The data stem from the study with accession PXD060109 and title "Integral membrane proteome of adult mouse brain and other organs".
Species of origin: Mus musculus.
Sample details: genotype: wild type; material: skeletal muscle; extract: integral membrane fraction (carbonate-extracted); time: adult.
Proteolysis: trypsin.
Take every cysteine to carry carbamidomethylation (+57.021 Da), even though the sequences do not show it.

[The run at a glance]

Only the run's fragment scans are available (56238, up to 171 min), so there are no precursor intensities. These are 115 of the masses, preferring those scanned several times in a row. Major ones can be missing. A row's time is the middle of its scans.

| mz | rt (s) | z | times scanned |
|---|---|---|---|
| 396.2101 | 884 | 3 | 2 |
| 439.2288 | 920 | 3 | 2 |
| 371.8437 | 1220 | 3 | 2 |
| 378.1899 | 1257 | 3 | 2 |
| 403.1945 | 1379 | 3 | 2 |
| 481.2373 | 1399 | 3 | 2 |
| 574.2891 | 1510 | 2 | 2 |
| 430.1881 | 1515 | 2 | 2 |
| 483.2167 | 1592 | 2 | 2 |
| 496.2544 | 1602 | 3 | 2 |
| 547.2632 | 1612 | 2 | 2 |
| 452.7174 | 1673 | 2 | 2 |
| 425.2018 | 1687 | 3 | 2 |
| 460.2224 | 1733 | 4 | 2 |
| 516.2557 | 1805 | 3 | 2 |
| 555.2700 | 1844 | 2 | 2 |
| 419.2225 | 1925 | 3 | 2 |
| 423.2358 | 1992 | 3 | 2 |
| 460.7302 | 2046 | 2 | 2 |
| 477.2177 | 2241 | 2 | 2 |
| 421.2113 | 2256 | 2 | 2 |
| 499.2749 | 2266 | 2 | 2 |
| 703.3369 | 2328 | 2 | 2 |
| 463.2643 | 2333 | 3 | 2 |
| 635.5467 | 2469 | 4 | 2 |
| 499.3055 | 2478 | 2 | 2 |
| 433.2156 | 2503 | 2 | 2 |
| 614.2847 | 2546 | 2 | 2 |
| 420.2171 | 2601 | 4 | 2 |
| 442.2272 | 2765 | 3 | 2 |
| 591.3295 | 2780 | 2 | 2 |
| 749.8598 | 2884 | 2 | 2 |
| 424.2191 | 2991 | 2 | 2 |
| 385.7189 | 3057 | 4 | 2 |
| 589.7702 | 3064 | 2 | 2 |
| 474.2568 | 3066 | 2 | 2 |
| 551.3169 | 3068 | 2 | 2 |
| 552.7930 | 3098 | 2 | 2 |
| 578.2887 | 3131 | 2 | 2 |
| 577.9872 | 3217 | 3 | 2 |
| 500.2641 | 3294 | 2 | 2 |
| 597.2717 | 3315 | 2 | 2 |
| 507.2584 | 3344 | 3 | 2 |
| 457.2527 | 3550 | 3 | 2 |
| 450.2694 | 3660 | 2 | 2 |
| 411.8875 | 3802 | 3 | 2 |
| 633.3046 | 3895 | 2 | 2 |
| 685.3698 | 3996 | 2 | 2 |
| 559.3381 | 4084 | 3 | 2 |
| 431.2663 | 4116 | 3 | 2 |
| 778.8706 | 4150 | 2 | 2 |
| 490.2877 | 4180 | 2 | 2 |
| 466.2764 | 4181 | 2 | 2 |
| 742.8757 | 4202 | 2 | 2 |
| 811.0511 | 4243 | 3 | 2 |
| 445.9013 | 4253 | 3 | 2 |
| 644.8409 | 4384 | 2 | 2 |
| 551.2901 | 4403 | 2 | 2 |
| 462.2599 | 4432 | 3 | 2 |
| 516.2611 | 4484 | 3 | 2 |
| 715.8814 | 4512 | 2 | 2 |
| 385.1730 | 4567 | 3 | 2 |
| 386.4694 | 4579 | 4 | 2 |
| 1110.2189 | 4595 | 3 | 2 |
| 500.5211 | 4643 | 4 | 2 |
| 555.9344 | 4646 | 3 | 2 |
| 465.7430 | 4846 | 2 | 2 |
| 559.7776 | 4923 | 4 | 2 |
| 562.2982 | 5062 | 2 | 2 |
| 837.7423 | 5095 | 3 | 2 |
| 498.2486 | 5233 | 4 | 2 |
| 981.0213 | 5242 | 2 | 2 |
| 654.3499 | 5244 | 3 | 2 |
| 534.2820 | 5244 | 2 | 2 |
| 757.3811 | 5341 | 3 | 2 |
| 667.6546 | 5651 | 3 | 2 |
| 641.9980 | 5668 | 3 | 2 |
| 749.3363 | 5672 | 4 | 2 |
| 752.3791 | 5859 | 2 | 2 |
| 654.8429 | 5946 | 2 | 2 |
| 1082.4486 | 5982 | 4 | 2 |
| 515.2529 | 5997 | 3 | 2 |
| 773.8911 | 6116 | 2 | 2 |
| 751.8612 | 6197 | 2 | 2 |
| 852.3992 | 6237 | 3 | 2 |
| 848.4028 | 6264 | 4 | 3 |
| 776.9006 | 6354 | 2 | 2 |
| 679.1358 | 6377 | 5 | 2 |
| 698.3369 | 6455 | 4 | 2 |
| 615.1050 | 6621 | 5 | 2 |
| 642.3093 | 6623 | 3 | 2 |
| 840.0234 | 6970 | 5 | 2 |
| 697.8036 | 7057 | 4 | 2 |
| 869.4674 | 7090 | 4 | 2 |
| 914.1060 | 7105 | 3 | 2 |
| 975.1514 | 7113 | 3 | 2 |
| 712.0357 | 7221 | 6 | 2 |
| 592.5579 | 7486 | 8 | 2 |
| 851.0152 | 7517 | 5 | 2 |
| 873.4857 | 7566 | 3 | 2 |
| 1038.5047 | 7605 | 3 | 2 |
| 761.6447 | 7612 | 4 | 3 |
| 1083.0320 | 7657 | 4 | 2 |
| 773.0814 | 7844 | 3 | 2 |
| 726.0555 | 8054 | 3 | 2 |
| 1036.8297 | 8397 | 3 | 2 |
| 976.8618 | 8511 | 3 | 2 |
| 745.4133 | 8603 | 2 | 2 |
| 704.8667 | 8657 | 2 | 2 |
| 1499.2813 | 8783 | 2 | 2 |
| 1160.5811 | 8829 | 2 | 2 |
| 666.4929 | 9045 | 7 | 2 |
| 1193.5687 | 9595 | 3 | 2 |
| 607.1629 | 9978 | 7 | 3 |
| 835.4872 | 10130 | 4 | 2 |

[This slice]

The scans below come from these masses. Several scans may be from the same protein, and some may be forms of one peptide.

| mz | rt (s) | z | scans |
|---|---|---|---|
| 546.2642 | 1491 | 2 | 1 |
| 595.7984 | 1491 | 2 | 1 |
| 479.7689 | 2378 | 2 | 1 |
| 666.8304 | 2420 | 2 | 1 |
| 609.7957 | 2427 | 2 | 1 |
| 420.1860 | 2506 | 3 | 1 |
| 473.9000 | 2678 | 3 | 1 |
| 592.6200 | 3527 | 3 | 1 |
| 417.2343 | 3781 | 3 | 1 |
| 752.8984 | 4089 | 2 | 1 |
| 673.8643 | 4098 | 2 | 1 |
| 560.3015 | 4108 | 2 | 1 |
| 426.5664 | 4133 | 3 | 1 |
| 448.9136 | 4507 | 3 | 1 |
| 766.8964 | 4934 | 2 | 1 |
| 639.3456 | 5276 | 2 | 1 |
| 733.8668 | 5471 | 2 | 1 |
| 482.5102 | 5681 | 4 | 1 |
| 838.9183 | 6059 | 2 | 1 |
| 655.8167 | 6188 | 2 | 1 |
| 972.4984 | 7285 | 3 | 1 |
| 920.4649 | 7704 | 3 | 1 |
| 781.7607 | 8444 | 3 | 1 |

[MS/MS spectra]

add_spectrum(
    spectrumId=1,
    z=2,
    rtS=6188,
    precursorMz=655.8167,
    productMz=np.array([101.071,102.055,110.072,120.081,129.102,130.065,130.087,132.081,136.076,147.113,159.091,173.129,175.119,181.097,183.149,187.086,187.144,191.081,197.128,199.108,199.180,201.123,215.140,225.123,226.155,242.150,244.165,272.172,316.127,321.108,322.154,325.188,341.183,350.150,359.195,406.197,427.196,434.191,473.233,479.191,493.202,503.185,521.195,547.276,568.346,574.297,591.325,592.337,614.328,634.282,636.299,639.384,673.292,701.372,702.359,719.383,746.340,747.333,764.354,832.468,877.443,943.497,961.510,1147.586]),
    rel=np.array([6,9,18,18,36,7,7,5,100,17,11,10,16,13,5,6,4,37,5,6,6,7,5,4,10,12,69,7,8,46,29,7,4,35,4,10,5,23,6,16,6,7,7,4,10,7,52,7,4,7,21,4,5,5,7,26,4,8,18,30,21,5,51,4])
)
Proposed sequence: (+27.99)-EYLLQYNDPK
Match confidence: 90%
From: NADH dehydrogenase [ubiquinone] 1 beta subcomplex subunit 4 (Ndufb4, Q9CQC7)
Ion assignments: 147.113 y1 | 244.165 y2 | 359.195 y3 | 473.233 y4 | 636.299 y5 | 764.354 y6 | 877.443 y7 | 321.108 b2 | 434.191 b3 | 547.276 b4 | 129.102 y1-H2O | 130.087 y1-NH3 | 226.155 y2-H2O | 341.183 y3-H2O | 746.340 y6-H2O | 747.333 y6-NH3 | 406.197 a3 | 521.195 internal-QYND | 101.071 imm. Q | 102.055 imm. E | 136.076 imm. Y

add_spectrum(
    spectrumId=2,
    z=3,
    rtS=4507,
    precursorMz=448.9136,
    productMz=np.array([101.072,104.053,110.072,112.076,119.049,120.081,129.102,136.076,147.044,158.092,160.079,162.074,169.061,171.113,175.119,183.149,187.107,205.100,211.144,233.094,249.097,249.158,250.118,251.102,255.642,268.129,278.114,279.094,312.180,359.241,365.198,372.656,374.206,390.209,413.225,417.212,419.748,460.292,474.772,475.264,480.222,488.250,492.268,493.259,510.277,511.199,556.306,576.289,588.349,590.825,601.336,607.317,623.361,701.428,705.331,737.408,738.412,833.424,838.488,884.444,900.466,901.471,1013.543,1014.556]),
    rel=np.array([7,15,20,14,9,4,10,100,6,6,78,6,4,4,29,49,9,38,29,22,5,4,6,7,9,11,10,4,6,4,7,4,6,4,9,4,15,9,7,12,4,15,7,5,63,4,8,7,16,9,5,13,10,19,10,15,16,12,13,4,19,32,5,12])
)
Proposed sequence: no peptide assigned
Some peaks fit a peptide that may have been co-isolated: MTPLYNLPTHR/3 at m/z 448.24, with 175.119 y1 | 233.094 b2 | 312.180 y2 | 413.225 y3 | 510.277 y4 | 623.361 y5 | 737.408 y6 | 833.424 b7 | 900.466 y7

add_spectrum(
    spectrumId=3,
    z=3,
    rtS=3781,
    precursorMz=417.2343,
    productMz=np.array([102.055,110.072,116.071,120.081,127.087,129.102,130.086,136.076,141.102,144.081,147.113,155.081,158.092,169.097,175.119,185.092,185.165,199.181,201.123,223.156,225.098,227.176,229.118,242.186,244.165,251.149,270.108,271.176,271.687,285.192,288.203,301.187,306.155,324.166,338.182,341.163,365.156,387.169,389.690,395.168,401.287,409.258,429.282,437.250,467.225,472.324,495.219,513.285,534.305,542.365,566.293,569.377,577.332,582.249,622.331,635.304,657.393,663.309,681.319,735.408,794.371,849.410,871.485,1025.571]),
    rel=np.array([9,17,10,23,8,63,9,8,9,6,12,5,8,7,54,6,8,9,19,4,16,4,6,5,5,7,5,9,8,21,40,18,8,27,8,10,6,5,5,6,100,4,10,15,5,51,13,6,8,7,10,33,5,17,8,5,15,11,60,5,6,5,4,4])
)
Proposed sequence: VSHIEDPALIR
Match confidence: 99%
From: NADH dehydrogenase [ubiquinone] 1 beta subcomplex subunit 4 (Ndufb4, Q9CQC7)
Ion assignments: 175.119 y1 | 288.203 y2 | 401.287 y3 | 472.324 y4 | 569.377 y5 | 285.192 y5++ | 324.166 b3 | 437.250 b4 | 566.293 b5 | 681.319 b6 | 341.163 b6++ | 389.690 b7++ | 849.410 b8 | 158.092 y1-NH3 | 271.176 y2-NH3 | 169.097 b2-H2O | 306.155 b3-H2O | 663.309 b6-H2O | 409.258 a4 | 199.181 internal-LI-CO | 223.156 internal-HI-CO | 225.098 internal-SH | 227.176 internal-LI | 251.149 internal-HI | 338.182 internal-SHI | 467.225 internal-SHIE | 495.219 internal-HIED | 102.055 imm. E | 110.072 imm. H

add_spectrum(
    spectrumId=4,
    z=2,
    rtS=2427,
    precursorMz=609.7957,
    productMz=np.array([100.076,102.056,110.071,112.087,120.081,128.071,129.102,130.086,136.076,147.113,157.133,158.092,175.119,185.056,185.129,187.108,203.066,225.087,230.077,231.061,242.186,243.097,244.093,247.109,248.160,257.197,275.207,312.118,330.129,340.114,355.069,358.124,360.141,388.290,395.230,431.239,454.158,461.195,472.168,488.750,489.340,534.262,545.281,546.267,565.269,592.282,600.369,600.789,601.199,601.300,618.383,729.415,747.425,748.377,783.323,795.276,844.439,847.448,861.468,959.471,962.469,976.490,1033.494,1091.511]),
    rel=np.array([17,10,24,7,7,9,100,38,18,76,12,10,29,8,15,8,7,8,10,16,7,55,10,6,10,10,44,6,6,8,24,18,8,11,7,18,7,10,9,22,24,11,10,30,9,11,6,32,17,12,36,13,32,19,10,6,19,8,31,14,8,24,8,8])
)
Proposed sequence: (+27.99)-VDDNEETIKK
Match confidence: 90%
From: Adenylate kinase isoenzyme 1 (Ak1, Q9R0Y5)
Ion assignments: 147.113 y1 | 275.207 y2 | 388.290 y3 | 489.340 y4 | 618.383 y5 | 747.425 y6 | 861.468 y7 | 431.239 y7++ | 976.490 y8 | 488.750 y8++ | 1091.511 y9 | 546.267 y9++ | 128.071 b1 | 243.097 b2 | 358.124 b3 | 472.168 b4 | 601.199 b5 | 129.102 y1-H2O | 130.086 y1-NH3 | 257.197 y2-H2O | 600.369 y5-H2O | 729.415 y6-H2O | 844.439 y7-NH3 | 959.471 y8-NH3 | 225.087 b2-H2O | 340.114 b3-H2O | 454.158 b4-H2O | 100.076 a1 | 330.129 a3 | 600.789 p-H2O++ | 203.066 internal-DD-CO | 230.077 internal-DN | 231.061 internal-DD | 242.186 internal-IK | 244.093 internal-NE | 360.141 internal-EET | 102.056 imm. E

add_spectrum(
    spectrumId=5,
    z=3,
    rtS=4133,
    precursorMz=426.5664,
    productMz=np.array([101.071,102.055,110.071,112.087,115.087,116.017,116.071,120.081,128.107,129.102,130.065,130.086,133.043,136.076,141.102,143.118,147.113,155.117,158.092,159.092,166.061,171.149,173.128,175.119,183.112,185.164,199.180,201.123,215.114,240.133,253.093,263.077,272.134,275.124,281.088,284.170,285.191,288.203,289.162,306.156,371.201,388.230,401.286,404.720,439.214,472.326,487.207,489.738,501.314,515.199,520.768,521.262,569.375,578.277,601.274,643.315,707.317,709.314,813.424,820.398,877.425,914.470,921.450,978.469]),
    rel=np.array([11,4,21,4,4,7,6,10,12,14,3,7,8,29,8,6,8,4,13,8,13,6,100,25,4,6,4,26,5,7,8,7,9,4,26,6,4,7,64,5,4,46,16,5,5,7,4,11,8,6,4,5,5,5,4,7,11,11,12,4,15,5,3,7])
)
Proposed sequence: (+27.99)-VSHIEDPALIR
Match confidence: 20%
Alternative assignments: VS(+27.99)HIEDPALIR (10%); something unlisted (70%)
From: NADH dehydrogenase [ubiquinone] 1 beta subcomplex subunit 4 (Ndufb4, Q9CQC7), if the peptide is right
Ion assignments for the leading candidate: 175.119 y1 | 288.203 y2 | 401.286 y3 | 472.326 y4 | 569.375 y5 | 285.191 y5++ | 709.314 b6 | 158.092 y1-NH3 | 102.055 imm. E | 110.071 imm. H | 112.087 imm. R-NH3

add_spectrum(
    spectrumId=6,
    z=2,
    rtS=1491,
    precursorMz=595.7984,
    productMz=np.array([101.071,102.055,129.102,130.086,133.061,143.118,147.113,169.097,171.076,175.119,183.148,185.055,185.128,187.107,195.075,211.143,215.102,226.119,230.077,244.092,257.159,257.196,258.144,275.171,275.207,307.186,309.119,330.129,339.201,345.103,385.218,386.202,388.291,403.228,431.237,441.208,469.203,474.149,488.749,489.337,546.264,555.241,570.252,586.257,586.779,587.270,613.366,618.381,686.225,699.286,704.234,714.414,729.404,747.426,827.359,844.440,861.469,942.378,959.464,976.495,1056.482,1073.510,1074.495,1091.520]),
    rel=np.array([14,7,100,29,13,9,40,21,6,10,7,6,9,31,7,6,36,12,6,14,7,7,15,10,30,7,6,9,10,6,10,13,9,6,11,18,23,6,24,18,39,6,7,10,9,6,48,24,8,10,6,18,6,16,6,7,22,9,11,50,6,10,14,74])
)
Relative to scan 4, this peptide measures about 27.99 Da lighter. Shared peaks include that scan's y5, y6, y7, y7++, y8, y8++, y9 and y9++. Moved by the same mass: that scan's b2 to 215.102, b3 to 330.129.
Proposed sequence: VDDNEETIKK
Match confidence: 99%
From: Adenylate kinase isoenzyme 1 (Ak1, Q9R0Y5)
Ion assignments: 147.113 y1 | 275.207 y2 | 388.291 y3 | 489.337 y4 | 618.381 y5 | 747.426 y6 | 861.469 y7 | 431.237 y7++ | 976.495 y8 | 488.749 y8++ | 1091.520 y9 | 546.264 y9++ | 215.102 b2 | 330.129 b3 | 129.102 y1-H2O | 130.086 y1-NH3 | 257.196 y2-H2O | 844.440 y7-NH3 | 959.464 y8-NH3 | 1073.510 y9-H2O | 1074.495 y9-NH3 | 187.107 a2 | 230.077 internal-DN | 244.092 internal-NE | 345.103 internal-DDN | 474.149 internal-DDNE | 102.055 imm. E

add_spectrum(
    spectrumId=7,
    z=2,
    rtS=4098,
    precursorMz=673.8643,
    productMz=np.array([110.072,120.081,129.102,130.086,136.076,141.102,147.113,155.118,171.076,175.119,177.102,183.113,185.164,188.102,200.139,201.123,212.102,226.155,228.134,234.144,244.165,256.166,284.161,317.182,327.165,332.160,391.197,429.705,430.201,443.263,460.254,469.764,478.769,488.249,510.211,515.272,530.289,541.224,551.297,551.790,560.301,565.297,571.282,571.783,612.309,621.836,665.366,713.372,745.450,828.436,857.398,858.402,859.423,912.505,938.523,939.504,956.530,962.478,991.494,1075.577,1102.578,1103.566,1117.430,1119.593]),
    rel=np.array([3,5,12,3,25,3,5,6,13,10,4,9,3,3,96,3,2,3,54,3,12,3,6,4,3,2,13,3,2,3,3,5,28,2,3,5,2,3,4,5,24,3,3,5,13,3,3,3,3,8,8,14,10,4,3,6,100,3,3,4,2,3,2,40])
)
Proposed sequence: NIYPNFRPTPK
Match confidence: 99%
From: NADH dehydrogenase [ubiquinone] 1 beta subcomplex subunit 4 (Ndufb4, Q9CQC7)
Ion assignments: 147.113 y1 | 244.165 y2 | 956.530 y8 | 478.769 y8++ | 1119.593 y9 | 560.301 y9++ | 228.134 b2 | 391.197 b3 | 488.249 b4 | 1103.566 b9 | 129.102 y1-H2O | 130.086 y1-NH3 | 226.155 y2-H2O | 938.523 y8-H2O | 939.504 y8-NH3 | 469.764 y8-H2O++ | 551.297 y9-H2O++ | 551.790 y9-NH3++ | 200.139 a2 | 460.254 a4 | 212.102 internal-PN | 515.272 internal-PNFR | 713.372 internal-PNFRPT | 120.081 imm. F | 136.076 imm. Y

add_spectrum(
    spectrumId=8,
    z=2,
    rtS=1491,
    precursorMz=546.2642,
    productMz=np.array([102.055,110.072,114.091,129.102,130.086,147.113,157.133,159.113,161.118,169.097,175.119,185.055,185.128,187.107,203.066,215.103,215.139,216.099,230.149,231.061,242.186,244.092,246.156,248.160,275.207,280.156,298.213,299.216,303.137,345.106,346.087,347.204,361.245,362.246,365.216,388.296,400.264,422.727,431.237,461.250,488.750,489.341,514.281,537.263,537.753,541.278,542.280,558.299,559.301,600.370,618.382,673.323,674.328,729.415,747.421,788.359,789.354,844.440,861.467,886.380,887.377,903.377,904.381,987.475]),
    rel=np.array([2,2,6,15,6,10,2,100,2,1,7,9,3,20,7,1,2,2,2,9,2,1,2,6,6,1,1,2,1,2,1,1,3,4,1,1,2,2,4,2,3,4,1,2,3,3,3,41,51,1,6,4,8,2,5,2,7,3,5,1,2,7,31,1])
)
Relative to scan 6, the neutral mass is about 99.07 Da lighter. Shared peaks include that scan's y2, y3, y4, y5, y6, y7, y7++ and y8++. Moved by the same mass: scan 6's b3 to 231.061 (b2 here).
Proposed sequence: DDNEETIKK
Match confidence: 99%
From: Adenylate kinase isoenzyme 1 (Ak1, Q9R0Y5)
Ion assignments: 147.113 y1 | 275.207 y2 | 388.296 y3 | 489.341 y4 | 618.382 y5 | 747.421 y6 | 861.467 y7 | 431.237 y7++ | 488.750 y8++ | 231.061 b2 | 345.106 b3 | 129.102 y1-H2O | 130.086 y1-NH3 | 600.370 y5-H2O | 729.415 y6-H2O | 844.440 y7-NH3 | 422.727 y7-NH3++ | 203.066 a2 | 537.263 p-H2O++ | 537.753 p-NH3++ | 102.055 imm. E

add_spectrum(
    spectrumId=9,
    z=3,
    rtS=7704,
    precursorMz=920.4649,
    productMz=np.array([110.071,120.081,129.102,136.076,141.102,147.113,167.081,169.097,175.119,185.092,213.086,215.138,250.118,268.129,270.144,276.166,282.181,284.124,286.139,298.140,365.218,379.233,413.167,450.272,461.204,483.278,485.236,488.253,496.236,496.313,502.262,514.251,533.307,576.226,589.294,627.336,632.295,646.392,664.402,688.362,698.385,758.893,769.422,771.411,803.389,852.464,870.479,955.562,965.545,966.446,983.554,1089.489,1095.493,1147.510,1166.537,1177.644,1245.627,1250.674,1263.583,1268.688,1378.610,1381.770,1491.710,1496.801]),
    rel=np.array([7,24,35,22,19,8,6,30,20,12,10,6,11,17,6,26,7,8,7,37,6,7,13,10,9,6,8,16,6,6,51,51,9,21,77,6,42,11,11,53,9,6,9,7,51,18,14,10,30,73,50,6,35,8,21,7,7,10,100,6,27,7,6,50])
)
Proposed sequence: (+27.99)-YKPAPLATLPSTLDPAEYDVSPETR
Match confidence: 60%
Alternative assignments: something unlisted (40%)
From: NADH dehydrogenase [ubiquinone] 1 beta subcomplex subunit 4 (Ndufb4, Q9CQC7), if the peptide is right
Ion assignments: 175.119 y1 | 276.166 y2 | 502.262 y4 | 589.294 y5 | 688.362 y6 | 803.389 y7 | 966.446 y8 | 1095.493 y9 | 1166.537 y10 | 1263.583 y11 | 632.295 y11++ | 1378.610 y12 | 488.253 b4 | 698.385 b6 | 769.422 b7 | 870.479 b8 | 983.554 b9 | 1268.688 b12 | 1381.770 b13 | 1496.801 b14 | 485.236 y4-NH3 | 852.464 b8-H2O | 965.545 b9-H2O | 483.278 b9-H2O++ | 1250.674 b12-H2O | 955.562 a9 | 141.102 internal-PA-CO | 167.081 internal-PS-H2O | 169.097 internal-PA | 185.092 internal-PS | 213.086 internal-DP | 215.138 internal-TL | 268.129 internal-PST-H2O | 282.181 internal-APL | 284.124 internal-DPA | 286.139 internal-PST | 298.140 internal-PAE | 379.233 internal-PAPL | 413.167 internal-DPAE | 450.272 internal-PAPLA | 461.204 internal-PAEY | 496.313 internal-PLATL | 514.251 internal-PSTLD | 576.226 internal-PAEYD | 136.076 imm. Y

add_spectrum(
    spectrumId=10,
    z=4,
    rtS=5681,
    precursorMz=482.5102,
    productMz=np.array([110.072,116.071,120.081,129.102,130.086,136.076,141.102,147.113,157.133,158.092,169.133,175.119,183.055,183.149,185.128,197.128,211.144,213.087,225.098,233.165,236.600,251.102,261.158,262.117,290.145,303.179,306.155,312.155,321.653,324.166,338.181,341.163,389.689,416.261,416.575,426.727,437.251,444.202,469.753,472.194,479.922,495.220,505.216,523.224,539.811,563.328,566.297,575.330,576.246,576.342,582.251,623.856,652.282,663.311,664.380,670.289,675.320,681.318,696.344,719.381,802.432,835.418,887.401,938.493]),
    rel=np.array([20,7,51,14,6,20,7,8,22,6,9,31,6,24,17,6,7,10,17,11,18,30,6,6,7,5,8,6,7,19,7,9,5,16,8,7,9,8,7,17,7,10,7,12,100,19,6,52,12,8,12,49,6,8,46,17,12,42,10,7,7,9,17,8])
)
Relative to scan 3, this peptide measures about 677.33 Da heavier. The peaks in common include scan 3's b3, b4, b5, b6, b6++, b7++ and y1. Moved by the same mass, divided by the ion's charge: scan 3's y5++ to 623.856 (y10++ here).
Proposed sequence: VSHIEDPALIRWTYAR
Match confidence: 99%
From: NADH dehydrogenase [ubiquinone] 1 beta subcomplex subunit 4 (Ndufb4, Q9CQC7)
Ion assignments: 175.119 y1 | 696.344 y5 | 426.727 y6++ | 539.811 y8++ | 575.330 y9++ | 623.856 y10++ | 802.432 y13++ | 324.166 b3 | 437.251 b4 | 566.297 b5 | 681.318 b6 | 341.163 b6++ | 389.689 b7++ | 158.092 y1-NH3 | 835.418 y6-NH3 | 306.155 b3-H2O | 663.311 b6-H2O | 157.133 internal-AL-CO | 185.128 internal-AL | 213.087 internal-DP | 225.098 internal-SH | 338.181 internal-SHI | 495.220 internal-HIED | 110.072 imm. H | 136.076 imm. Y
Further peaks fit a co-eluting peptide: EHQQFITFLQR/3 at m/z 482.92, with 303.179 y2 | 416.261 y3 | 523.224 b4 | 563.328 y4 | 664.380 y5 | 670.289 b5

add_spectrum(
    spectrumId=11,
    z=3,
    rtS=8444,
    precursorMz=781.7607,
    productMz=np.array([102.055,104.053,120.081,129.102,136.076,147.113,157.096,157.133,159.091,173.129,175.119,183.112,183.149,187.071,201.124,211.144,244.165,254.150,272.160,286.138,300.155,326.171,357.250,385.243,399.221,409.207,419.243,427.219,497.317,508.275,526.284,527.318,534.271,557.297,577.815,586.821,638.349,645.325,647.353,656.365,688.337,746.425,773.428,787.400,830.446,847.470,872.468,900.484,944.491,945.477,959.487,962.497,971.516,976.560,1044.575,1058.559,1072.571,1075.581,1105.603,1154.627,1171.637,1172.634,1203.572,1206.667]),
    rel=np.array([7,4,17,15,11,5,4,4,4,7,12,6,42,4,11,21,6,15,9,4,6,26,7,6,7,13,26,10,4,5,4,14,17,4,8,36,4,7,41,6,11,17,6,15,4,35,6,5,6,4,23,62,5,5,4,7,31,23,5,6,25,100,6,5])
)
Proposed sequence: LSAIMEKGELVPLDTVLDMLR
Match confidence: 99%
From: Adenylate kinase isoenzyme 1 (Ak1, Q9R0Y5)
Ion assignments: 175.119 y1 | 419.243 y3 | 534.271 y4 | 647.353 y5 | 746.425 y6 | 847.470 y7 | 962.497 y8 | 1075.581 y9 | 1172.634 y10 | 586.821 y10++ | 201.124 b2 | 272.160 b3 | 385.243 b4 | 645.325 b6 | 773.428 b7 | 830.446 b8 | 959.487 b9 | 1072.571 b10 | 1171.637 b11 | 944.491 y8-H2O | 945.477 y8-NH3 | 1058.559 y9-NH3 | 183.112 b2-H2O | 254.150 b3-H2O | 577.815 b11-NH3++ | 173.129 a2 | 244.165 a3 | 357.250 a4 | 1044.575 a10 | 183.149 internal-PL-CO | 187.071 internal-GE | 211.144 internal-PL | 300.155 internal-GEL | 326.171 internal-PLD | 399.221 internal-GELV | 427.219 internal-PLDT | 526.284 internal-PLDTV | 102.055 imm. E | 104.053 imm. M

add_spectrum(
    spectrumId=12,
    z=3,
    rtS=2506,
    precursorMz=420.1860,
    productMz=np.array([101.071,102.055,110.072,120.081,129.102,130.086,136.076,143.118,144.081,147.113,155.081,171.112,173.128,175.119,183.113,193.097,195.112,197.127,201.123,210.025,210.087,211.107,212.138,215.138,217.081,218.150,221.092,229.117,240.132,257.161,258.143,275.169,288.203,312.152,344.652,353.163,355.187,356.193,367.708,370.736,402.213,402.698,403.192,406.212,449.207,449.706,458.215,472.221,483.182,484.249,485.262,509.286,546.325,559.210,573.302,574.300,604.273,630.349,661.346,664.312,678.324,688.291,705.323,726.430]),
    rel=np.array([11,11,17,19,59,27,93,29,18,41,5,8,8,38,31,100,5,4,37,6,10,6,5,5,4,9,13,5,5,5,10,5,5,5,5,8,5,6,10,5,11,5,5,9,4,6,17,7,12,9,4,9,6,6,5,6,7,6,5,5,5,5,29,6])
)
Proposed sequence: no confident match

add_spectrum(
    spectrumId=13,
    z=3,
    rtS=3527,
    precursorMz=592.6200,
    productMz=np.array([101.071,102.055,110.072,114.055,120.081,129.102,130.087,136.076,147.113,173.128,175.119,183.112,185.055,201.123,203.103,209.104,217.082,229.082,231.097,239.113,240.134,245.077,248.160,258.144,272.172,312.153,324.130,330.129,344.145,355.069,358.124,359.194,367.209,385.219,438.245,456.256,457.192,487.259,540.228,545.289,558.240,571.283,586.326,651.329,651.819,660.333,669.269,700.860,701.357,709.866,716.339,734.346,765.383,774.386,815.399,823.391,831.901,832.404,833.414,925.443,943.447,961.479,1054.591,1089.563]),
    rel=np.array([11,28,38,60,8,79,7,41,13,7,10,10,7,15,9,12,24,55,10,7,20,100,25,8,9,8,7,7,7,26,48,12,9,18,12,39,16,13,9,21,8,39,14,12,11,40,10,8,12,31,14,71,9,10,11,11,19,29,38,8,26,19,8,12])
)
Proposed sequence: (+42.01)-ADEVTEKQVYDAHTK
Match confidence: 99%
From: Caveolin-1 (Cav1, P49817)
Ion assignments: 147.113 y1 | 248.160 y2 | 385.219 y3 | 456.256 y4 | 571.283 y5 | 734.346 y6 | 833.414 y7 | 961.479 y8 | 1089.563 y9 | 545.289 y9++ | 660.333 y11++ | 709.866 y12++ | 774.386 y13++ | 831.901 y14++ | 114.055 b1 | 229.082 b2 | 358.124 b3 | 457.192 b4 | 558.240 b5 | 129.102 y1-H2O | 130.087 y1-NH3 | 367.209 y3-H2O | 438.245 y4-H2O | 716.339 y6-H2O | 815.399 y7-H2O | 651.329 y11-H2O++ | 651.819 y11-NH3++ | 700.860 y12-H2O++ | 701.357 y12-NH3++ | 765.383 y13-H2O++ | 823.391 y14-NH3++ | 540.228 b5-H2O | 669.269 b6-H2O | 330.129 a3 | 173.128 internal-VT-CO | 183.112 internal-VT-H2O | 201.123 internal-VT | 203.103 internal-TE-CO | 209.104 internal-AH | 217.082 internal-DE-CO | 231.097 internal-TE | 239.113 internal-HT | 240.134 internal-EK-H2O | 245.077 internal-DE | 258.144 internal-EK | 324.130 internal-DAH | 344.145 internal-DEV | 359.194 internal-TEK | 101.071 imm. Q | 102.055 imm. E | 110.072 imm. H | 136.076 imm. Y | 832.404 y14++ 13C

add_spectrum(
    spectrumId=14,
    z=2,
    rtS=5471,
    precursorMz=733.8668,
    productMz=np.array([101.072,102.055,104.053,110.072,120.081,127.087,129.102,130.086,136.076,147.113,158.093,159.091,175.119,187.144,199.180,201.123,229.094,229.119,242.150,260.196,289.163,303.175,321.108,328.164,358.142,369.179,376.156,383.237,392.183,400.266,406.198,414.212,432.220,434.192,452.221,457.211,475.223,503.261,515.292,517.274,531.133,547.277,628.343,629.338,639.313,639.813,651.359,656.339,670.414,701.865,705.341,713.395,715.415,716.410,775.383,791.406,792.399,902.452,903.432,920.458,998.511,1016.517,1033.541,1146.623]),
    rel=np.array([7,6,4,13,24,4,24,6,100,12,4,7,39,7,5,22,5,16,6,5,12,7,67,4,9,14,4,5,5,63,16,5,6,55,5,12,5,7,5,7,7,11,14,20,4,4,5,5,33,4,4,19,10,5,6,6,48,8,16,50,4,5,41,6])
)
Against scan 1, this peptide measures about 156.10 Da heavier. Recurring here: scan 1's b2, b3 and b4. Shifted by that mass: scan 1's y2 to 400.266 (y3 here), y3 to 515.292 (y4 here), y4 to 629.338 (y5 here), y5 to 792.399 (y6 here), y6 to 920.458 (y7 here).
Proposed sequence: (+27.99)-EYLLQYNDPKR
Match confidence: 90%
From: NADH dehydrogenase [ubiquinone] 1 beta subcomplex subunit 4 (Ndufb4, Q9CQC7)
Ion assignments: 175.119 y1 | 400.266 y3 | 515.292 y4 | 629.338 y5 | 792.399 y6 | 920.458 y7 | 1033.541 y8 | 517.274 y8++ | 1146.623 y9 | 321.108 b2 | 434.192 b3 | 547.277 b4 | 158.093 y1-NH3 | 383.237 y3-NH3 | 902.452 y7-H2O | 903.432 y7-NH3 | 452.221 y7-NH3++ | 1016.517 y8-NH3 | 406.198 a3 | 242.150 internal-LQ | 101.072 imm. Q | 102.055 imm. E | 136.076 imm. Y

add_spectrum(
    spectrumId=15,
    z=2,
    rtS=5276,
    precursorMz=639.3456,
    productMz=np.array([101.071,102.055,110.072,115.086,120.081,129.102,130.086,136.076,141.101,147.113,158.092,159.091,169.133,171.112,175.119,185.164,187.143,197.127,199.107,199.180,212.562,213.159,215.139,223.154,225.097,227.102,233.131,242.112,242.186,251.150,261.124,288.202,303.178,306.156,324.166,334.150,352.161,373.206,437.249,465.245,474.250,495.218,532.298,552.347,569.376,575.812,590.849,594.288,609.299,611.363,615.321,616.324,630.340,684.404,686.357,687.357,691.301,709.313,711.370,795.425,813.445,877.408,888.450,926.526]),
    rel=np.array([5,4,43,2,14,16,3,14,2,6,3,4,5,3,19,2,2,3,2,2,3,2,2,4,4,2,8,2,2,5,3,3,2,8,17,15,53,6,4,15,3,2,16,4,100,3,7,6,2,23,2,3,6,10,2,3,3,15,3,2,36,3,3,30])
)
Relative to scan 3, this peptide measures about 28.00 Da heavier. Recurring here: scan 3's y1, y2 and y5. Moved by the same mass: scan 3's b3 to 352.161, b4 to 465.245, b5 to 594.288, b6 to 709.313, b8 to 877.408.
Proposed sequence: (+27.99)-VSHIEDPALIR
Match confidence: 80%
Alternative assignments: something unlisted (20%)
From: NADH dehydrogenase [ubiquinone] 1 beta subcomplex subunit 4 (Ndufb4, Q9CQC7), if the peptide is right
Ion assignments: 175.119 y1 | 288.202 y2 | 569.376 y5 | 684.404 y6 | 813.445 y7 | 926.526 y8 | 532.298 y9++ | 575.812 y10++ | 352.161 b3 | 465.245 b4 | 594.288 b5 | 709.313 b6 | 877.408 b8 | 158.092 y1-NH3 | 552.347 y5-NH3 | 795.425 y7-H2O | 334.150 b3-H2O | 691.301 b6-H2O | 324.166 a3 | 437.249 a4 | 630.340 p-H2O++ | 223.154 internal-HI-CO | 225.097 internal-SH | 251.150 internal-HI | 495.218 internal-HIED | 102.055 imm. E | 110.072 imm. H

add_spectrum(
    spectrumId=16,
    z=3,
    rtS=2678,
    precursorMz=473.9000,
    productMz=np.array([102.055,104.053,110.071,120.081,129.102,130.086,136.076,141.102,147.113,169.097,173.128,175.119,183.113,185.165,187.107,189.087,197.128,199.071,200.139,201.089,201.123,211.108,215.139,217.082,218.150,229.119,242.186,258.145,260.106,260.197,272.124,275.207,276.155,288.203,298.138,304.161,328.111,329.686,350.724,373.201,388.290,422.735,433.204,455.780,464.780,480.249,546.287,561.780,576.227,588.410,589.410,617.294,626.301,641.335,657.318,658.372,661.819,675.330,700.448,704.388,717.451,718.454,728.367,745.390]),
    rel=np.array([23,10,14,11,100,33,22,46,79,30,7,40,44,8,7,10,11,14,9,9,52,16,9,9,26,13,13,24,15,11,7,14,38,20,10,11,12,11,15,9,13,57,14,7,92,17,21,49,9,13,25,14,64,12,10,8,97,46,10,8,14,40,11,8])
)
Proposed sequence: PAEYDVSPETRR
Match confidence: 99%
From: NADH dehydrogenase [ubiquinone] 1 beta subcomplex subunit 4 (Ndufb4, Q9CQC7)
Ion assignments: 175.119 y1 | 329.686 y5++ | 745.390 y6 | 373.201 y6++ | 422.735 y7++ | 480.249 y8++ | 561.780 y9++ | 626.301 y10++ | 661.819 y11++ | 169.097 b2 | 298.138 b3 | 576.227 b5 | 641.335 y5-NH3 | 728.367 y6-NH3 | 617.294 y10-H2O++ | 141.102 a2 | 102.055 imm. E | 136.076 imm. Y

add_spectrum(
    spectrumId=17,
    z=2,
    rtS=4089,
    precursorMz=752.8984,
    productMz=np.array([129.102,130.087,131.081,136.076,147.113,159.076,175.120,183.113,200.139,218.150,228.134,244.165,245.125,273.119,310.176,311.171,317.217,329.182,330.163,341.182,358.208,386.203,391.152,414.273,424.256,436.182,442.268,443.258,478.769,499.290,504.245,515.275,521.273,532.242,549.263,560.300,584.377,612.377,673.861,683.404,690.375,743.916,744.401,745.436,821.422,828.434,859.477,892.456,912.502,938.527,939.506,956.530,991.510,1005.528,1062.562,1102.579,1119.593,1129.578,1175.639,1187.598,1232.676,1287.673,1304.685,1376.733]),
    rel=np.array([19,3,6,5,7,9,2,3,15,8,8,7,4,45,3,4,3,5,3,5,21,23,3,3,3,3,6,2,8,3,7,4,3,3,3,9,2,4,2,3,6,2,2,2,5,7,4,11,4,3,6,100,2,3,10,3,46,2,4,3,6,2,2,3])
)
Relative to scan 7, the neutral mass is about 158.07 Da heavier. The peaks in common include that scan's y1, y2, y8, y8++, y9 and y9++. Shifted by that mass: that scan's b2 to 386.203 (b4 here), b3 to 549.263 (b5 here).
Proposed sequence: SANIYPNFRPTPK
Match confidence: 99%
From: NADH dehydrogenase [ubiquinone] 1 beta subcomplex subunit 4 (Ndufb4, Q9CQC7)
Ion assignments: 147.113 y1 | 244.165 y2 | 442.268 y4 | 745.436 y6 | 859.477 y7 | 956.530 y8 | 478.769 y8++ | 1119.593 y9 | 560.300 y9++ | 1232.676 y10 | 673.861 y11++ | 159.076 b2 | 273.119 b3 | 386.203 b4 | 549.263 b5 | 129.102 y1-H2O | 130.087 y1-NH3 | 424.256 y4-H2O | 938.527 y8-H2O | 939.506 y8-NH3 | 532.242 b5-NH3 | 131.081 a2 | 245.125 a3 | 358.208 a4 | 521.273 a5 | 228.134 internal-NI | 515.275 internal-PNFR | 136.076 imm. Y
Further peaks fit a co-eluting peptide: KAEIGIAMGSGTAVAK/2 at m/z 752.41, with 200.139 b2 | 218.150 y2 | 317.217 y3 | 329.182 b3 | 499.290 b5 | 683.404 b7 | 690.375 y8 | 821.422 y9 | 892.456 y10 | 1062.562 y12 | 1175.639 y13 | 1304.685 y14

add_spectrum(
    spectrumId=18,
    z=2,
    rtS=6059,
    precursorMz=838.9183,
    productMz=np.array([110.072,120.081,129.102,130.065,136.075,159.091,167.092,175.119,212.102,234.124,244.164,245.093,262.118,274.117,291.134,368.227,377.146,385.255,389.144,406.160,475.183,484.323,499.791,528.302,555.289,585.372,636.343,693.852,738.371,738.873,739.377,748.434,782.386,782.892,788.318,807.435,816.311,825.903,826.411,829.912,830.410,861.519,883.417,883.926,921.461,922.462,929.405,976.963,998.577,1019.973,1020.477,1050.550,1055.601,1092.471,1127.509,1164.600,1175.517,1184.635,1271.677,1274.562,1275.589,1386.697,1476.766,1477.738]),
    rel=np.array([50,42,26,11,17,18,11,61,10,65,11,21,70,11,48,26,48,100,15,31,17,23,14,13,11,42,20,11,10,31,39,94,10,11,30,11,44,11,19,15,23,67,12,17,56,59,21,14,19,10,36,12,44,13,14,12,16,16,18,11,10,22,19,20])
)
Proposed sequence: (+27.99)-YVDSEGHLYTVPIR
Match confidence: 70%
Alternative assignments: something unlisted (30%)
From: Caveolin-1 (Cav1, P49817), if the peptide is right
Ion assignments: 175.119 y1 | 385.255 y3 | 484.323 y4 | 585.372 y5 | 748.434 y6 | 861.519 y7 | 998.577 y8 | 499.791 y8++ | 1055.601 y9 | 528.302 y9++ | 1184.635 y10 | 1271.677 y11 | 636.343 y11++ | 1386.697 y12 | 693.852 y12++ | 291.134 b2 | 406.160 b3 | 816.311 b7 | 929.405 b8 | 1092.471 b9 | 368.227 y3-NH3 | 475.183 b4-H2O | 1274.562 b11-H2O | 788.318 a7 | 829.912 p-H2O++ | 830.410 p-NH3++ | 110.072 imm. H | 136.075 imm. Y

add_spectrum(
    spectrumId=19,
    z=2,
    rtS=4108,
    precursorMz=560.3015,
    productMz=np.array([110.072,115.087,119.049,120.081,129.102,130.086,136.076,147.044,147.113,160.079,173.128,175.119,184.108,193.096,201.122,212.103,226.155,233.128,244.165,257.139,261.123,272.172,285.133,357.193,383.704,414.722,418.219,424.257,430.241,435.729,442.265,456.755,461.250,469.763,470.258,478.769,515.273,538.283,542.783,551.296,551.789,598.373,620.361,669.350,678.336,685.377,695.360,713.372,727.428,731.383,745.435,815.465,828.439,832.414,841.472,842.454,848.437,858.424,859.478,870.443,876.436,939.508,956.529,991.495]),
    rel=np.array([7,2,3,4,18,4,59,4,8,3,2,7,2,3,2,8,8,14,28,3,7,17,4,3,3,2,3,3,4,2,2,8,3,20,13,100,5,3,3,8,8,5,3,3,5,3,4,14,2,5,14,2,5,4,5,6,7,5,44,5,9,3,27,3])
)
Relative to scan 7, this peptide measures about 227.13 Da lighter. The peaks in common include that scan's y1, y2, y8 and y8++. Shifted by that mass: scan 7's b4 to 261.123 (b2 here), b9 to 876.436 (b7 here).
Proposed sequence: YPNFRPTPK
Match confidence: 99%
From: NADH dehydrogenase [ubiquinone] 1 beta subcomplex subunit 4 (Ndufb4, Q9CQC7)
Ion assignments: 147.113 y1 | 244.165 y2 | 442.265 y4 | 745.435 y6 | 859.478 y7 | 430.241 y7++ | 956.529 y8 | 478.769 y8++ | 261.123 b2 | 678.336 b5 | 876.436 b7 | 129.102 y1-H2O | 130.086 y1-NH3 | 226.155 y2-H2O | 424.257 y4-H2O | 727.428 y6-H2O | 841.472 y7-H2O | 842.454 y7-NH3 | 939.508 y8-NH3 | 469.763 y8-H2O++ | 470.258 y8-NH3++ | 858.424 b7-H2O | 233.128 a2 | 848.437 a7 | 551.296 p-H2O++ | 551.789 p-NH3++ | 184.108 internal-PN-CO | 212.103 internal-PN | 418.219 internal-NFR | 515.273 internal-PNFR | 713.372 internal-PNFRPT | 120.081 imm. F | 136.076 imm. Y

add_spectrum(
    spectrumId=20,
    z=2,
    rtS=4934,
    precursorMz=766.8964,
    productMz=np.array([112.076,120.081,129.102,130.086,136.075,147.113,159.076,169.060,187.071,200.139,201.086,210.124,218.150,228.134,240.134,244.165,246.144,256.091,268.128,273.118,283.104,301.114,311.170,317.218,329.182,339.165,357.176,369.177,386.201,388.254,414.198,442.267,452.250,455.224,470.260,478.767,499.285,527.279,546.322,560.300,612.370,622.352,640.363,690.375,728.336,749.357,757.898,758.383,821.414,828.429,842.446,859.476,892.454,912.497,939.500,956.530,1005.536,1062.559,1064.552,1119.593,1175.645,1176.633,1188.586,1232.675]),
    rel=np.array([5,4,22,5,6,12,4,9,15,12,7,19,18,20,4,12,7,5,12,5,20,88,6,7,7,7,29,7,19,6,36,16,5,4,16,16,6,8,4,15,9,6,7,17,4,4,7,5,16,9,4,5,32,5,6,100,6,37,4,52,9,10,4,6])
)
Relative to scan 17, this peptide measures about 28.00 Da heavier. Shared peaks include that scan's y2, y4, y7, y8, y8++, y9, y9++ and y10. Shifted by that mass: that scan's b2 to 187.071, b3 to 301.114, b4 to 414.198.
Proposed sequence: (+27.99)-SANIYPNFRPTPK
Match confidence: 75%
Alternative assignments: S(+27.99)ANIYPNFRPTPK (10%)
From: NADH dehydrogenase [ubiquinone] 1 beta subcomplex subunit 4 (Ndufb4, Q9CQC7)
Ion assignments for the leading candidate: 147.113 y1 | 244.165 y2 | 442.267 y4 | 859.476 y7 | 956.530 y8 | 478.767 y8++ | 1119.593 y9 | 560.300 y9++ | 1232.675 y10 | 187.071 b2 | 301.114 b3 | 414.198 b4 | 1188.586 b10 | 129.102 y1-H2O | 130.086 y1-NH3 | 842.446 y7-NH3 | 939.500 y8-NH3 | 470.260 y8-NH3++ | 169.060 b2-H2O | 283.104 b3-H2O | 159.076 a2 | 273.118 a3 | 386.201 a4 | 758.383 p-NH3++ | 200.139 internal-NI-CO | 228.134 internal-NI | 120.081 imm. F | 136.075 imm. Y

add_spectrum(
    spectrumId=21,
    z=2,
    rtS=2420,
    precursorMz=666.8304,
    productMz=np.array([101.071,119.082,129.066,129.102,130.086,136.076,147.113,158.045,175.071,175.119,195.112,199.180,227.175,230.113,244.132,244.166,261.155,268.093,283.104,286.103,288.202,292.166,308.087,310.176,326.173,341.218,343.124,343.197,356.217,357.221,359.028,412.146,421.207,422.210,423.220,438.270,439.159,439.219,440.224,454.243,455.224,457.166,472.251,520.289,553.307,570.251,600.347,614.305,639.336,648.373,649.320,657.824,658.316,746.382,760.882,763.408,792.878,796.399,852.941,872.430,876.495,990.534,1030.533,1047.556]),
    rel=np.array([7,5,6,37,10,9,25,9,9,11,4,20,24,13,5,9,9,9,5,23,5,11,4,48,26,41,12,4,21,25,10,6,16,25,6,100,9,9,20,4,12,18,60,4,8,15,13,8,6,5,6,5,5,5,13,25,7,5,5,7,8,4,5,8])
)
Proposed sequence: (+27.99)-EQGNIYKPNNK
Match confidence: 90%
From: Caveolin-1 (Cav1, P49817)
Ion assignments: 147.113 y1 | 261.155 y2 | 472.251 y4 | 600.347 y5 | 763.408 y6 | 876.495 y7 | 990.534 y8 | 1047.556 y9 | 158.045 b1 | 286.103 b2 | 343.124 b3 | 457.166 b4 | 570.251 b5 | 129.102 y1-H2O | 130.086 y1-NH3 | 244.132 y2-NH3 | 454.243 y4-H2O | 455.224 y4-NH3 | 292.166 y5-NH3++ | 746.382 y6-NH3 | 1030.533 y9-NH3 | 268.093 b2-H2O | 439.159 b4-H2O | 657.824 p-H2O++ | 658.316 p-NH3++ | 101.071 imm. Q | 136.076 imm. Y

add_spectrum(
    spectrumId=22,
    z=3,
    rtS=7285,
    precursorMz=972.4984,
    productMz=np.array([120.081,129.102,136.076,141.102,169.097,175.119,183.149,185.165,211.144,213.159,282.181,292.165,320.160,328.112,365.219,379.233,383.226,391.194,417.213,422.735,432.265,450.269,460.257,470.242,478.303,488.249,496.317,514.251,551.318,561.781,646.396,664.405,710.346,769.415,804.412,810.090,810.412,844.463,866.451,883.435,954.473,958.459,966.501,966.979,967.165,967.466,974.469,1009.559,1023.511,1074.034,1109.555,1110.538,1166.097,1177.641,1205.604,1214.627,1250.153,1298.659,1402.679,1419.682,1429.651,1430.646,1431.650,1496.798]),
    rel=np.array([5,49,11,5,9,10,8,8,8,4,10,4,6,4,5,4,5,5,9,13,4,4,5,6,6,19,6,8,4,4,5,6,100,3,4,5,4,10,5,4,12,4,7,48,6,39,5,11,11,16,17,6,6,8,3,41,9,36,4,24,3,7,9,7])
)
Against scan 16, this peptide measures about 1495.80 Da heavier. Shared peaks include that scan's y1, y7++ and y9++.
Proposed sequence: (+27.99)-YKPAPLATLPSTLDPAEYDVSPETRR
Match confidence: 75%
Alternative assignments: YK(+27.99)PAPLATLPSTLDPAEYDVSPETRR (10%); something unlisted (15%)
From: NADH dehydrogenase [ubiquinone] 1 beta subcomplex subunit 4 (Ndufb4, Q9CQC7)
Ion assignments for the leading candidate: 175.119 y1 | 432.265 y3 | 844.463 y7 | 422.735 y7++ | 561.781 y9++ | 1419.682 y12 | 710.346 y12++ | 966.979 y17++ | 1023.511 y18++ | 1074.034 y19++ | 1109.555 y20++ | 1166.097 y21++ | 1214.627 y22++ | 1250.153 y23++ | 1298.659 y24++ | 320.160 b2 | 417.213 b3 | 488.249 b4 | 769.415 b7 | 1496.798 b14 | 958.459 y17-NH3++ | 1205.604 y22-H2O++ | 470.242 b4-H2O | 292.165 a2 | 460.257 a4 | 966.501 p-H2O+++ | 141.102 internal-PA-CO | 169.097 internal-PA | 183.149 internal-PL-CO | 211.144 internal-PL | 282.181 internal-APL | 379.233 internal-PAPL | 383.226 internal-PLAT | 450.269 internal-PAPLA | 514.251 internal-PSTLD | 551.318 internal-PAPLAT | 136.076 imm. Y

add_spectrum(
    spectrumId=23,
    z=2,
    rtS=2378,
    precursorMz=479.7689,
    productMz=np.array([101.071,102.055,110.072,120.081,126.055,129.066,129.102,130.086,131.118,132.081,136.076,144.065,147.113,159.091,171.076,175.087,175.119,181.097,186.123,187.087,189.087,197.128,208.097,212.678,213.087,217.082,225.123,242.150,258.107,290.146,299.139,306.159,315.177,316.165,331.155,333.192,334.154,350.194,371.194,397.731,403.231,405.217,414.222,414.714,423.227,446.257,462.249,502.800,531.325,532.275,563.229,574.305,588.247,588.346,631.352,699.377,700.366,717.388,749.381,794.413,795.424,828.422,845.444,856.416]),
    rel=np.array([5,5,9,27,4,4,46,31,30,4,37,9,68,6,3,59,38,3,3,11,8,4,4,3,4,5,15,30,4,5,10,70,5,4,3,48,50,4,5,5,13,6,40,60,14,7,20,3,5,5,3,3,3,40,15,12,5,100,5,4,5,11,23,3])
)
Proposed sequence: IQEGKLDR
Match confidence: 99%
From: NADH dehydrogenase [ubiquinone] 1 beta subcomplex subunit 4 (Ndufb4, Q9CQC7)
Ion assignments: 175.119 y1 | 290.146 y2 | 403.231 y3 | 531.325 y4 | 588.346 y5 | 717.388 y6 | 845.444 y7 | 423.227 y7++ | 242.150 b2 | 371.194 b3 | 699.377 y6-H2O | 700.366 y6-NH3 | 350.194 y6-H2O++ | 828.422 y7-NH3 | 414.222 y7-H2O++ | 414.714 y7-NH3++ | 225.123 b2-NH3 | 101.071 imm. Q | 102.055 imm. E

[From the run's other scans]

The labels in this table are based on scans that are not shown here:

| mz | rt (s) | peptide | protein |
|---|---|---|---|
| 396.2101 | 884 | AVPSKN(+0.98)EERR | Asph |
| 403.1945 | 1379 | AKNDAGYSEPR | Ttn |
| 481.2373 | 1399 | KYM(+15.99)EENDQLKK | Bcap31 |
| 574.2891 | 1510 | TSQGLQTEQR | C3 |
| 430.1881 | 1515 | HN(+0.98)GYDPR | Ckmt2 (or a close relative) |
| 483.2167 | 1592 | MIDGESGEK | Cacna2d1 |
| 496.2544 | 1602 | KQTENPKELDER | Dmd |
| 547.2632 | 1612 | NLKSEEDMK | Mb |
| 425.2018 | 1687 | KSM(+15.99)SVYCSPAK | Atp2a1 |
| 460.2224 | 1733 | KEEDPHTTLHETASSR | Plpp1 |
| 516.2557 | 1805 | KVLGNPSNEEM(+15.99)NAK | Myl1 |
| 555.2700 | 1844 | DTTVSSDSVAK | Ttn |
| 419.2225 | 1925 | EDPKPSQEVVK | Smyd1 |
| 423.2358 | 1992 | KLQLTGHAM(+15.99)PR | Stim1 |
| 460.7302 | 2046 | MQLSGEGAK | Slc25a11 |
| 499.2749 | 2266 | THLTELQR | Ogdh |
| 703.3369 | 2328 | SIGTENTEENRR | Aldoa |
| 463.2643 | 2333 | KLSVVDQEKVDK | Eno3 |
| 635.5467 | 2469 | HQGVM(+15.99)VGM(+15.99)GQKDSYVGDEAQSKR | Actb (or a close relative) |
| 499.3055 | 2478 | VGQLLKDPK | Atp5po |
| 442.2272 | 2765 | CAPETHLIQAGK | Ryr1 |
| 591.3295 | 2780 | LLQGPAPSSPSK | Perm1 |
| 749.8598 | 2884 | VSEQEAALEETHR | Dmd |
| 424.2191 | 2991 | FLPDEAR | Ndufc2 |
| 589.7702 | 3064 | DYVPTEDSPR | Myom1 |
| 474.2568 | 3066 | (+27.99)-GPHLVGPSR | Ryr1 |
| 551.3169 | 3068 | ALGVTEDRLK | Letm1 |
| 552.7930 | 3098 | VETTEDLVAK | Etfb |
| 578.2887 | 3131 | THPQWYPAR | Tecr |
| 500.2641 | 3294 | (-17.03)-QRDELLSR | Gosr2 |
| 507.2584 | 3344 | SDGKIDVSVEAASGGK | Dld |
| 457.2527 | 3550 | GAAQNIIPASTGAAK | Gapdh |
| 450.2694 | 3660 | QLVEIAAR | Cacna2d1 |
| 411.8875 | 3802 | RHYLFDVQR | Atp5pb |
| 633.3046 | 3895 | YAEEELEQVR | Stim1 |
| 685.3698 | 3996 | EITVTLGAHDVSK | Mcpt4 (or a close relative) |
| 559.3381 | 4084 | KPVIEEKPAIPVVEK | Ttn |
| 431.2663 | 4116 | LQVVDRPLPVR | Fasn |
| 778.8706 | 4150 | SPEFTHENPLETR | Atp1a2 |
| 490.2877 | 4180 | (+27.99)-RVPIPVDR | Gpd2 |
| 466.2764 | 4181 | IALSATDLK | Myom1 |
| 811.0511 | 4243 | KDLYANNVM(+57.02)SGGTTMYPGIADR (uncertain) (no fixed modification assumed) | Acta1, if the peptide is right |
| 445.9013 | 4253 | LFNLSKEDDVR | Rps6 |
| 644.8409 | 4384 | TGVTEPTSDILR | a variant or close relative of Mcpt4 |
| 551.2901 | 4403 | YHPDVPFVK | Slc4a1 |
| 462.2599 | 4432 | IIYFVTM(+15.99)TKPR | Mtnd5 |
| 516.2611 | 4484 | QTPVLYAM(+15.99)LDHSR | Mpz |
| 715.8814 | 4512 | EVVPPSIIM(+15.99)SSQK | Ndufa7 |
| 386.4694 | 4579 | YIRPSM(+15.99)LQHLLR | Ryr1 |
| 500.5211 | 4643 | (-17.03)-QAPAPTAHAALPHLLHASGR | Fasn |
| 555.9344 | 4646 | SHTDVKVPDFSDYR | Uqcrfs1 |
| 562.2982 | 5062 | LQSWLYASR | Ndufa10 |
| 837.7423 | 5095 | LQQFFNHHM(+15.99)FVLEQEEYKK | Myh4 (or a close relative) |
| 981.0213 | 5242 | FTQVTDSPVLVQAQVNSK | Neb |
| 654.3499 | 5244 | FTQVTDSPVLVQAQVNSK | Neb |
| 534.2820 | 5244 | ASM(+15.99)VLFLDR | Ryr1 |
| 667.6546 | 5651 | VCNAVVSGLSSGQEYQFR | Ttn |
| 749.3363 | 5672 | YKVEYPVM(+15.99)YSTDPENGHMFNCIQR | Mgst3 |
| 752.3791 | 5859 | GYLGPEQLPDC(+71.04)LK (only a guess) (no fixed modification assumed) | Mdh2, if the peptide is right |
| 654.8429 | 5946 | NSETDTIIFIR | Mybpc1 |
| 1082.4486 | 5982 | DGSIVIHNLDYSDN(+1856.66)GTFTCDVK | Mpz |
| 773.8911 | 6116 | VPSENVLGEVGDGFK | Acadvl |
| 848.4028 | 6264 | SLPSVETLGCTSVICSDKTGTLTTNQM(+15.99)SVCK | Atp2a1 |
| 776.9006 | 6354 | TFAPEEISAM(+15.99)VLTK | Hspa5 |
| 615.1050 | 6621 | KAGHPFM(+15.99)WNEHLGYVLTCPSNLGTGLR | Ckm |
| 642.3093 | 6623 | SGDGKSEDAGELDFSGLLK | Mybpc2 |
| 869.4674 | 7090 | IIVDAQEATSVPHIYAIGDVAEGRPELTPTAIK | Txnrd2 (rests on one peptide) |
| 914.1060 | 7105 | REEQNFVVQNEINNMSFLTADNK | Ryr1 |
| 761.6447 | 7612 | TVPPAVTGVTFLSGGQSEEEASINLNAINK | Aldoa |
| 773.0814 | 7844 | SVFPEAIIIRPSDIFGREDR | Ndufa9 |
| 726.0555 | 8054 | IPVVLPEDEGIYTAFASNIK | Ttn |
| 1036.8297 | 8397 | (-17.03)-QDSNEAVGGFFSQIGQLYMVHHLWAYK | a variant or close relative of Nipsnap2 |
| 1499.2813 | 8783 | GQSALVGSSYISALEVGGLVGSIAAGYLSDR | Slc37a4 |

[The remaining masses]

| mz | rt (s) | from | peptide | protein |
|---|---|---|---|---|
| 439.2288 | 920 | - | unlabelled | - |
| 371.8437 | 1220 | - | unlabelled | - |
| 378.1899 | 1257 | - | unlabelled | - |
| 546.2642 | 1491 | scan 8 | DDNEETIKK | Ak1 |
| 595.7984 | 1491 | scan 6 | VDDNEETIKK | Ak1 |
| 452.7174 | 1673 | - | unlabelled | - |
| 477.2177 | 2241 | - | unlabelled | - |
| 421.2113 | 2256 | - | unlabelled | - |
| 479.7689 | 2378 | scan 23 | IQEGKLDR | Ndufb4 |
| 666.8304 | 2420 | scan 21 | (+27.99)-EQGNIYKPNNK | Cav1 |
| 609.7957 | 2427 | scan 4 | (+27.99)-VDDNEETIKK | Ak1 |
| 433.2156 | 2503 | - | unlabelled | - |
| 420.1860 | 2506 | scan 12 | unlabelled | - |
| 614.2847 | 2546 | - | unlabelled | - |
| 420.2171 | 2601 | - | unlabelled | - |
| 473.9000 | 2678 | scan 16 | PAEYDVSPETRR | Ndufb4 |
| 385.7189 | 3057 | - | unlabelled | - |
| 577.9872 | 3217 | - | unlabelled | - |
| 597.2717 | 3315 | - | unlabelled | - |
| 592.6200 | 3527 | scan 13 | (+42.01)-ADEVTEKQVYDAHTK | Cav1 |
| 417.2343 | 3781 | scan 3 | VSHIEDPALIR | Ndufb4 |
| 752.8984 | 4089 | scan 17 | SANIYPNFRPTPK | Ndufb4 |
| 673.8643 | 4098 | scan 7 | NIYPNFRPTPK | Ndufb4 |
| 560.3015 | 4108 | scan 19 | YPNFRPTPK | Ndufb4 |
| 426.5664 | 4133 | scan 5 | (+27.99)-VSHIEDPALIR (only a guess) | Ndufb4, if the peptide is right |
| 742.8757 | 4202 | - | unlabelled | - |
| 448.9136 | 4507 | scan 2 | unlabelled | - |
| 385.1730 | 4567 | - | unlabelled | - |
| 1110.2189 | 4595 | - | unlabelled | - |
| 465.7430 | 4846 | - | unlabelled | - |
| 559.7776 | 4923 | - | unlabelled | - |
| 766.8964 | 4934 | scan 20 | (+27.99)-SANIYPNFRPTPK (site uncertain) | Ndufb4 |
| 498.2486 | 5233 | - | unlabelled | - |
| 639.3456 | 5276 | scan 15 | (+27.99)-VSHIEDPALIR (uncertain) | Ndufb4, if the peptide is right |
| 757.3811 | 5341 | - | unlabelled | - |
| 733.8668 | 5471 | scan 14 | (+27.99)-EYLLQYNDPKR | Ndufb4 |
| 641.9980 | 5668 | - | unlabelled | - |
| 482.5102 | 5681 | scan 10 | VSHIEDPALIRWTYAR | Ndufb4 |
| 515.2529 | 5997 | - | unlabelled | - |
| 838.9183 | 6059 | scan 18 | (+27.99)-YVDSEGHLYTVPIR (uncertain) | Cav1, if the peptide is right |
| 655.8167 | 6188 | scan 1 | (+27.99)-EYLLQYNDPK | Ndufb4 |
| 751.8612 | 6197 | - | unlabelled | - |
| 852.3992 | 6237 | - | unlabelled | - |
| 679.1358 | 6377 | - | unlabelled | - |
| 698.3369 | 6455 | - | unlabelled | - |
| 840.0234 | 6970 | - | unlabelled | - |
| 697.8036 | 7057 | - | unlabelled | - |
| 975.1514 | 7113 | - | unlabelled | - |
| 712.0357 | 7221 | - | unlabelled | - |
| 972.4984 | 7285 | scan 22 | (+27.99)-YKPAPLATLPSTLDPAEYDVSPETRR (site uncertain) | Ndufb4 |
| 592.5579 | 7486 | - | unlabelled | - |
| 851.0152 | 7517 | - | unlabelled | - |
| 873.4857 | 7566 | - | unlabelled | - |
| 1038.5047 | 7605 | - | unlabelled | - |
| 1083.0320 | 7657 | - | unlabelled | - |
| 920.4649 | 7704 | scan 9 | (+27.99)-YKPAPLATLPSTLDPAEYDVSPETR (uncertain) | Ndufb4, if the peptide is right |
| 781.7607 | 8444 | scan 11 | LSAIMEKGELVPLDTVLDMLR | Ak1 |
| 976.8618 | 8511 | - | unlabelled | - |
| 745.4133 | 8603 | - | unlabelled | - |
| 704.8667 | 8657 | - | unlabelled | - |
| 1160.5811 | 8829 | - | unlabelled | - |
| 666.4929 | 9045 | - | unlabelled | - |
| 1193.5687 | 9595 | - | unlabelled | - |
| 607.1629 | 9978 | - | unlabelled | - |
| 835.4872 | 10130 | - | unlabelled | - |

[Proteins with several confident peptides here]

- Scans 1, 3, 7, 10, 14, 16, 17, 19, 20, 22 and 23: 10 peptides of NADH dehydrogenase [ubiquinone] 1 beta subcomplex subunit 4 (Ndufb4, Q9CQC7). These scans cover residues 6-31, 46-85 and 116-123 of its 129 residues. Scans 5, 9 and 15 may belong here too.
- Scans 4, 6, 8 and 11: 3 peptides of Adenylate kinase isoenzyme 1 (Ak1, Q9R0Y5). These scans cover residues 57-77 and 139-148 of its 194 residues.
- Scans 13 and 21: 2 peptides of Caveolin-1 (Cav1, P49817). These scans cover residues 20-30 and 33-47 of its 178 residues. Scan 18 may belong here too.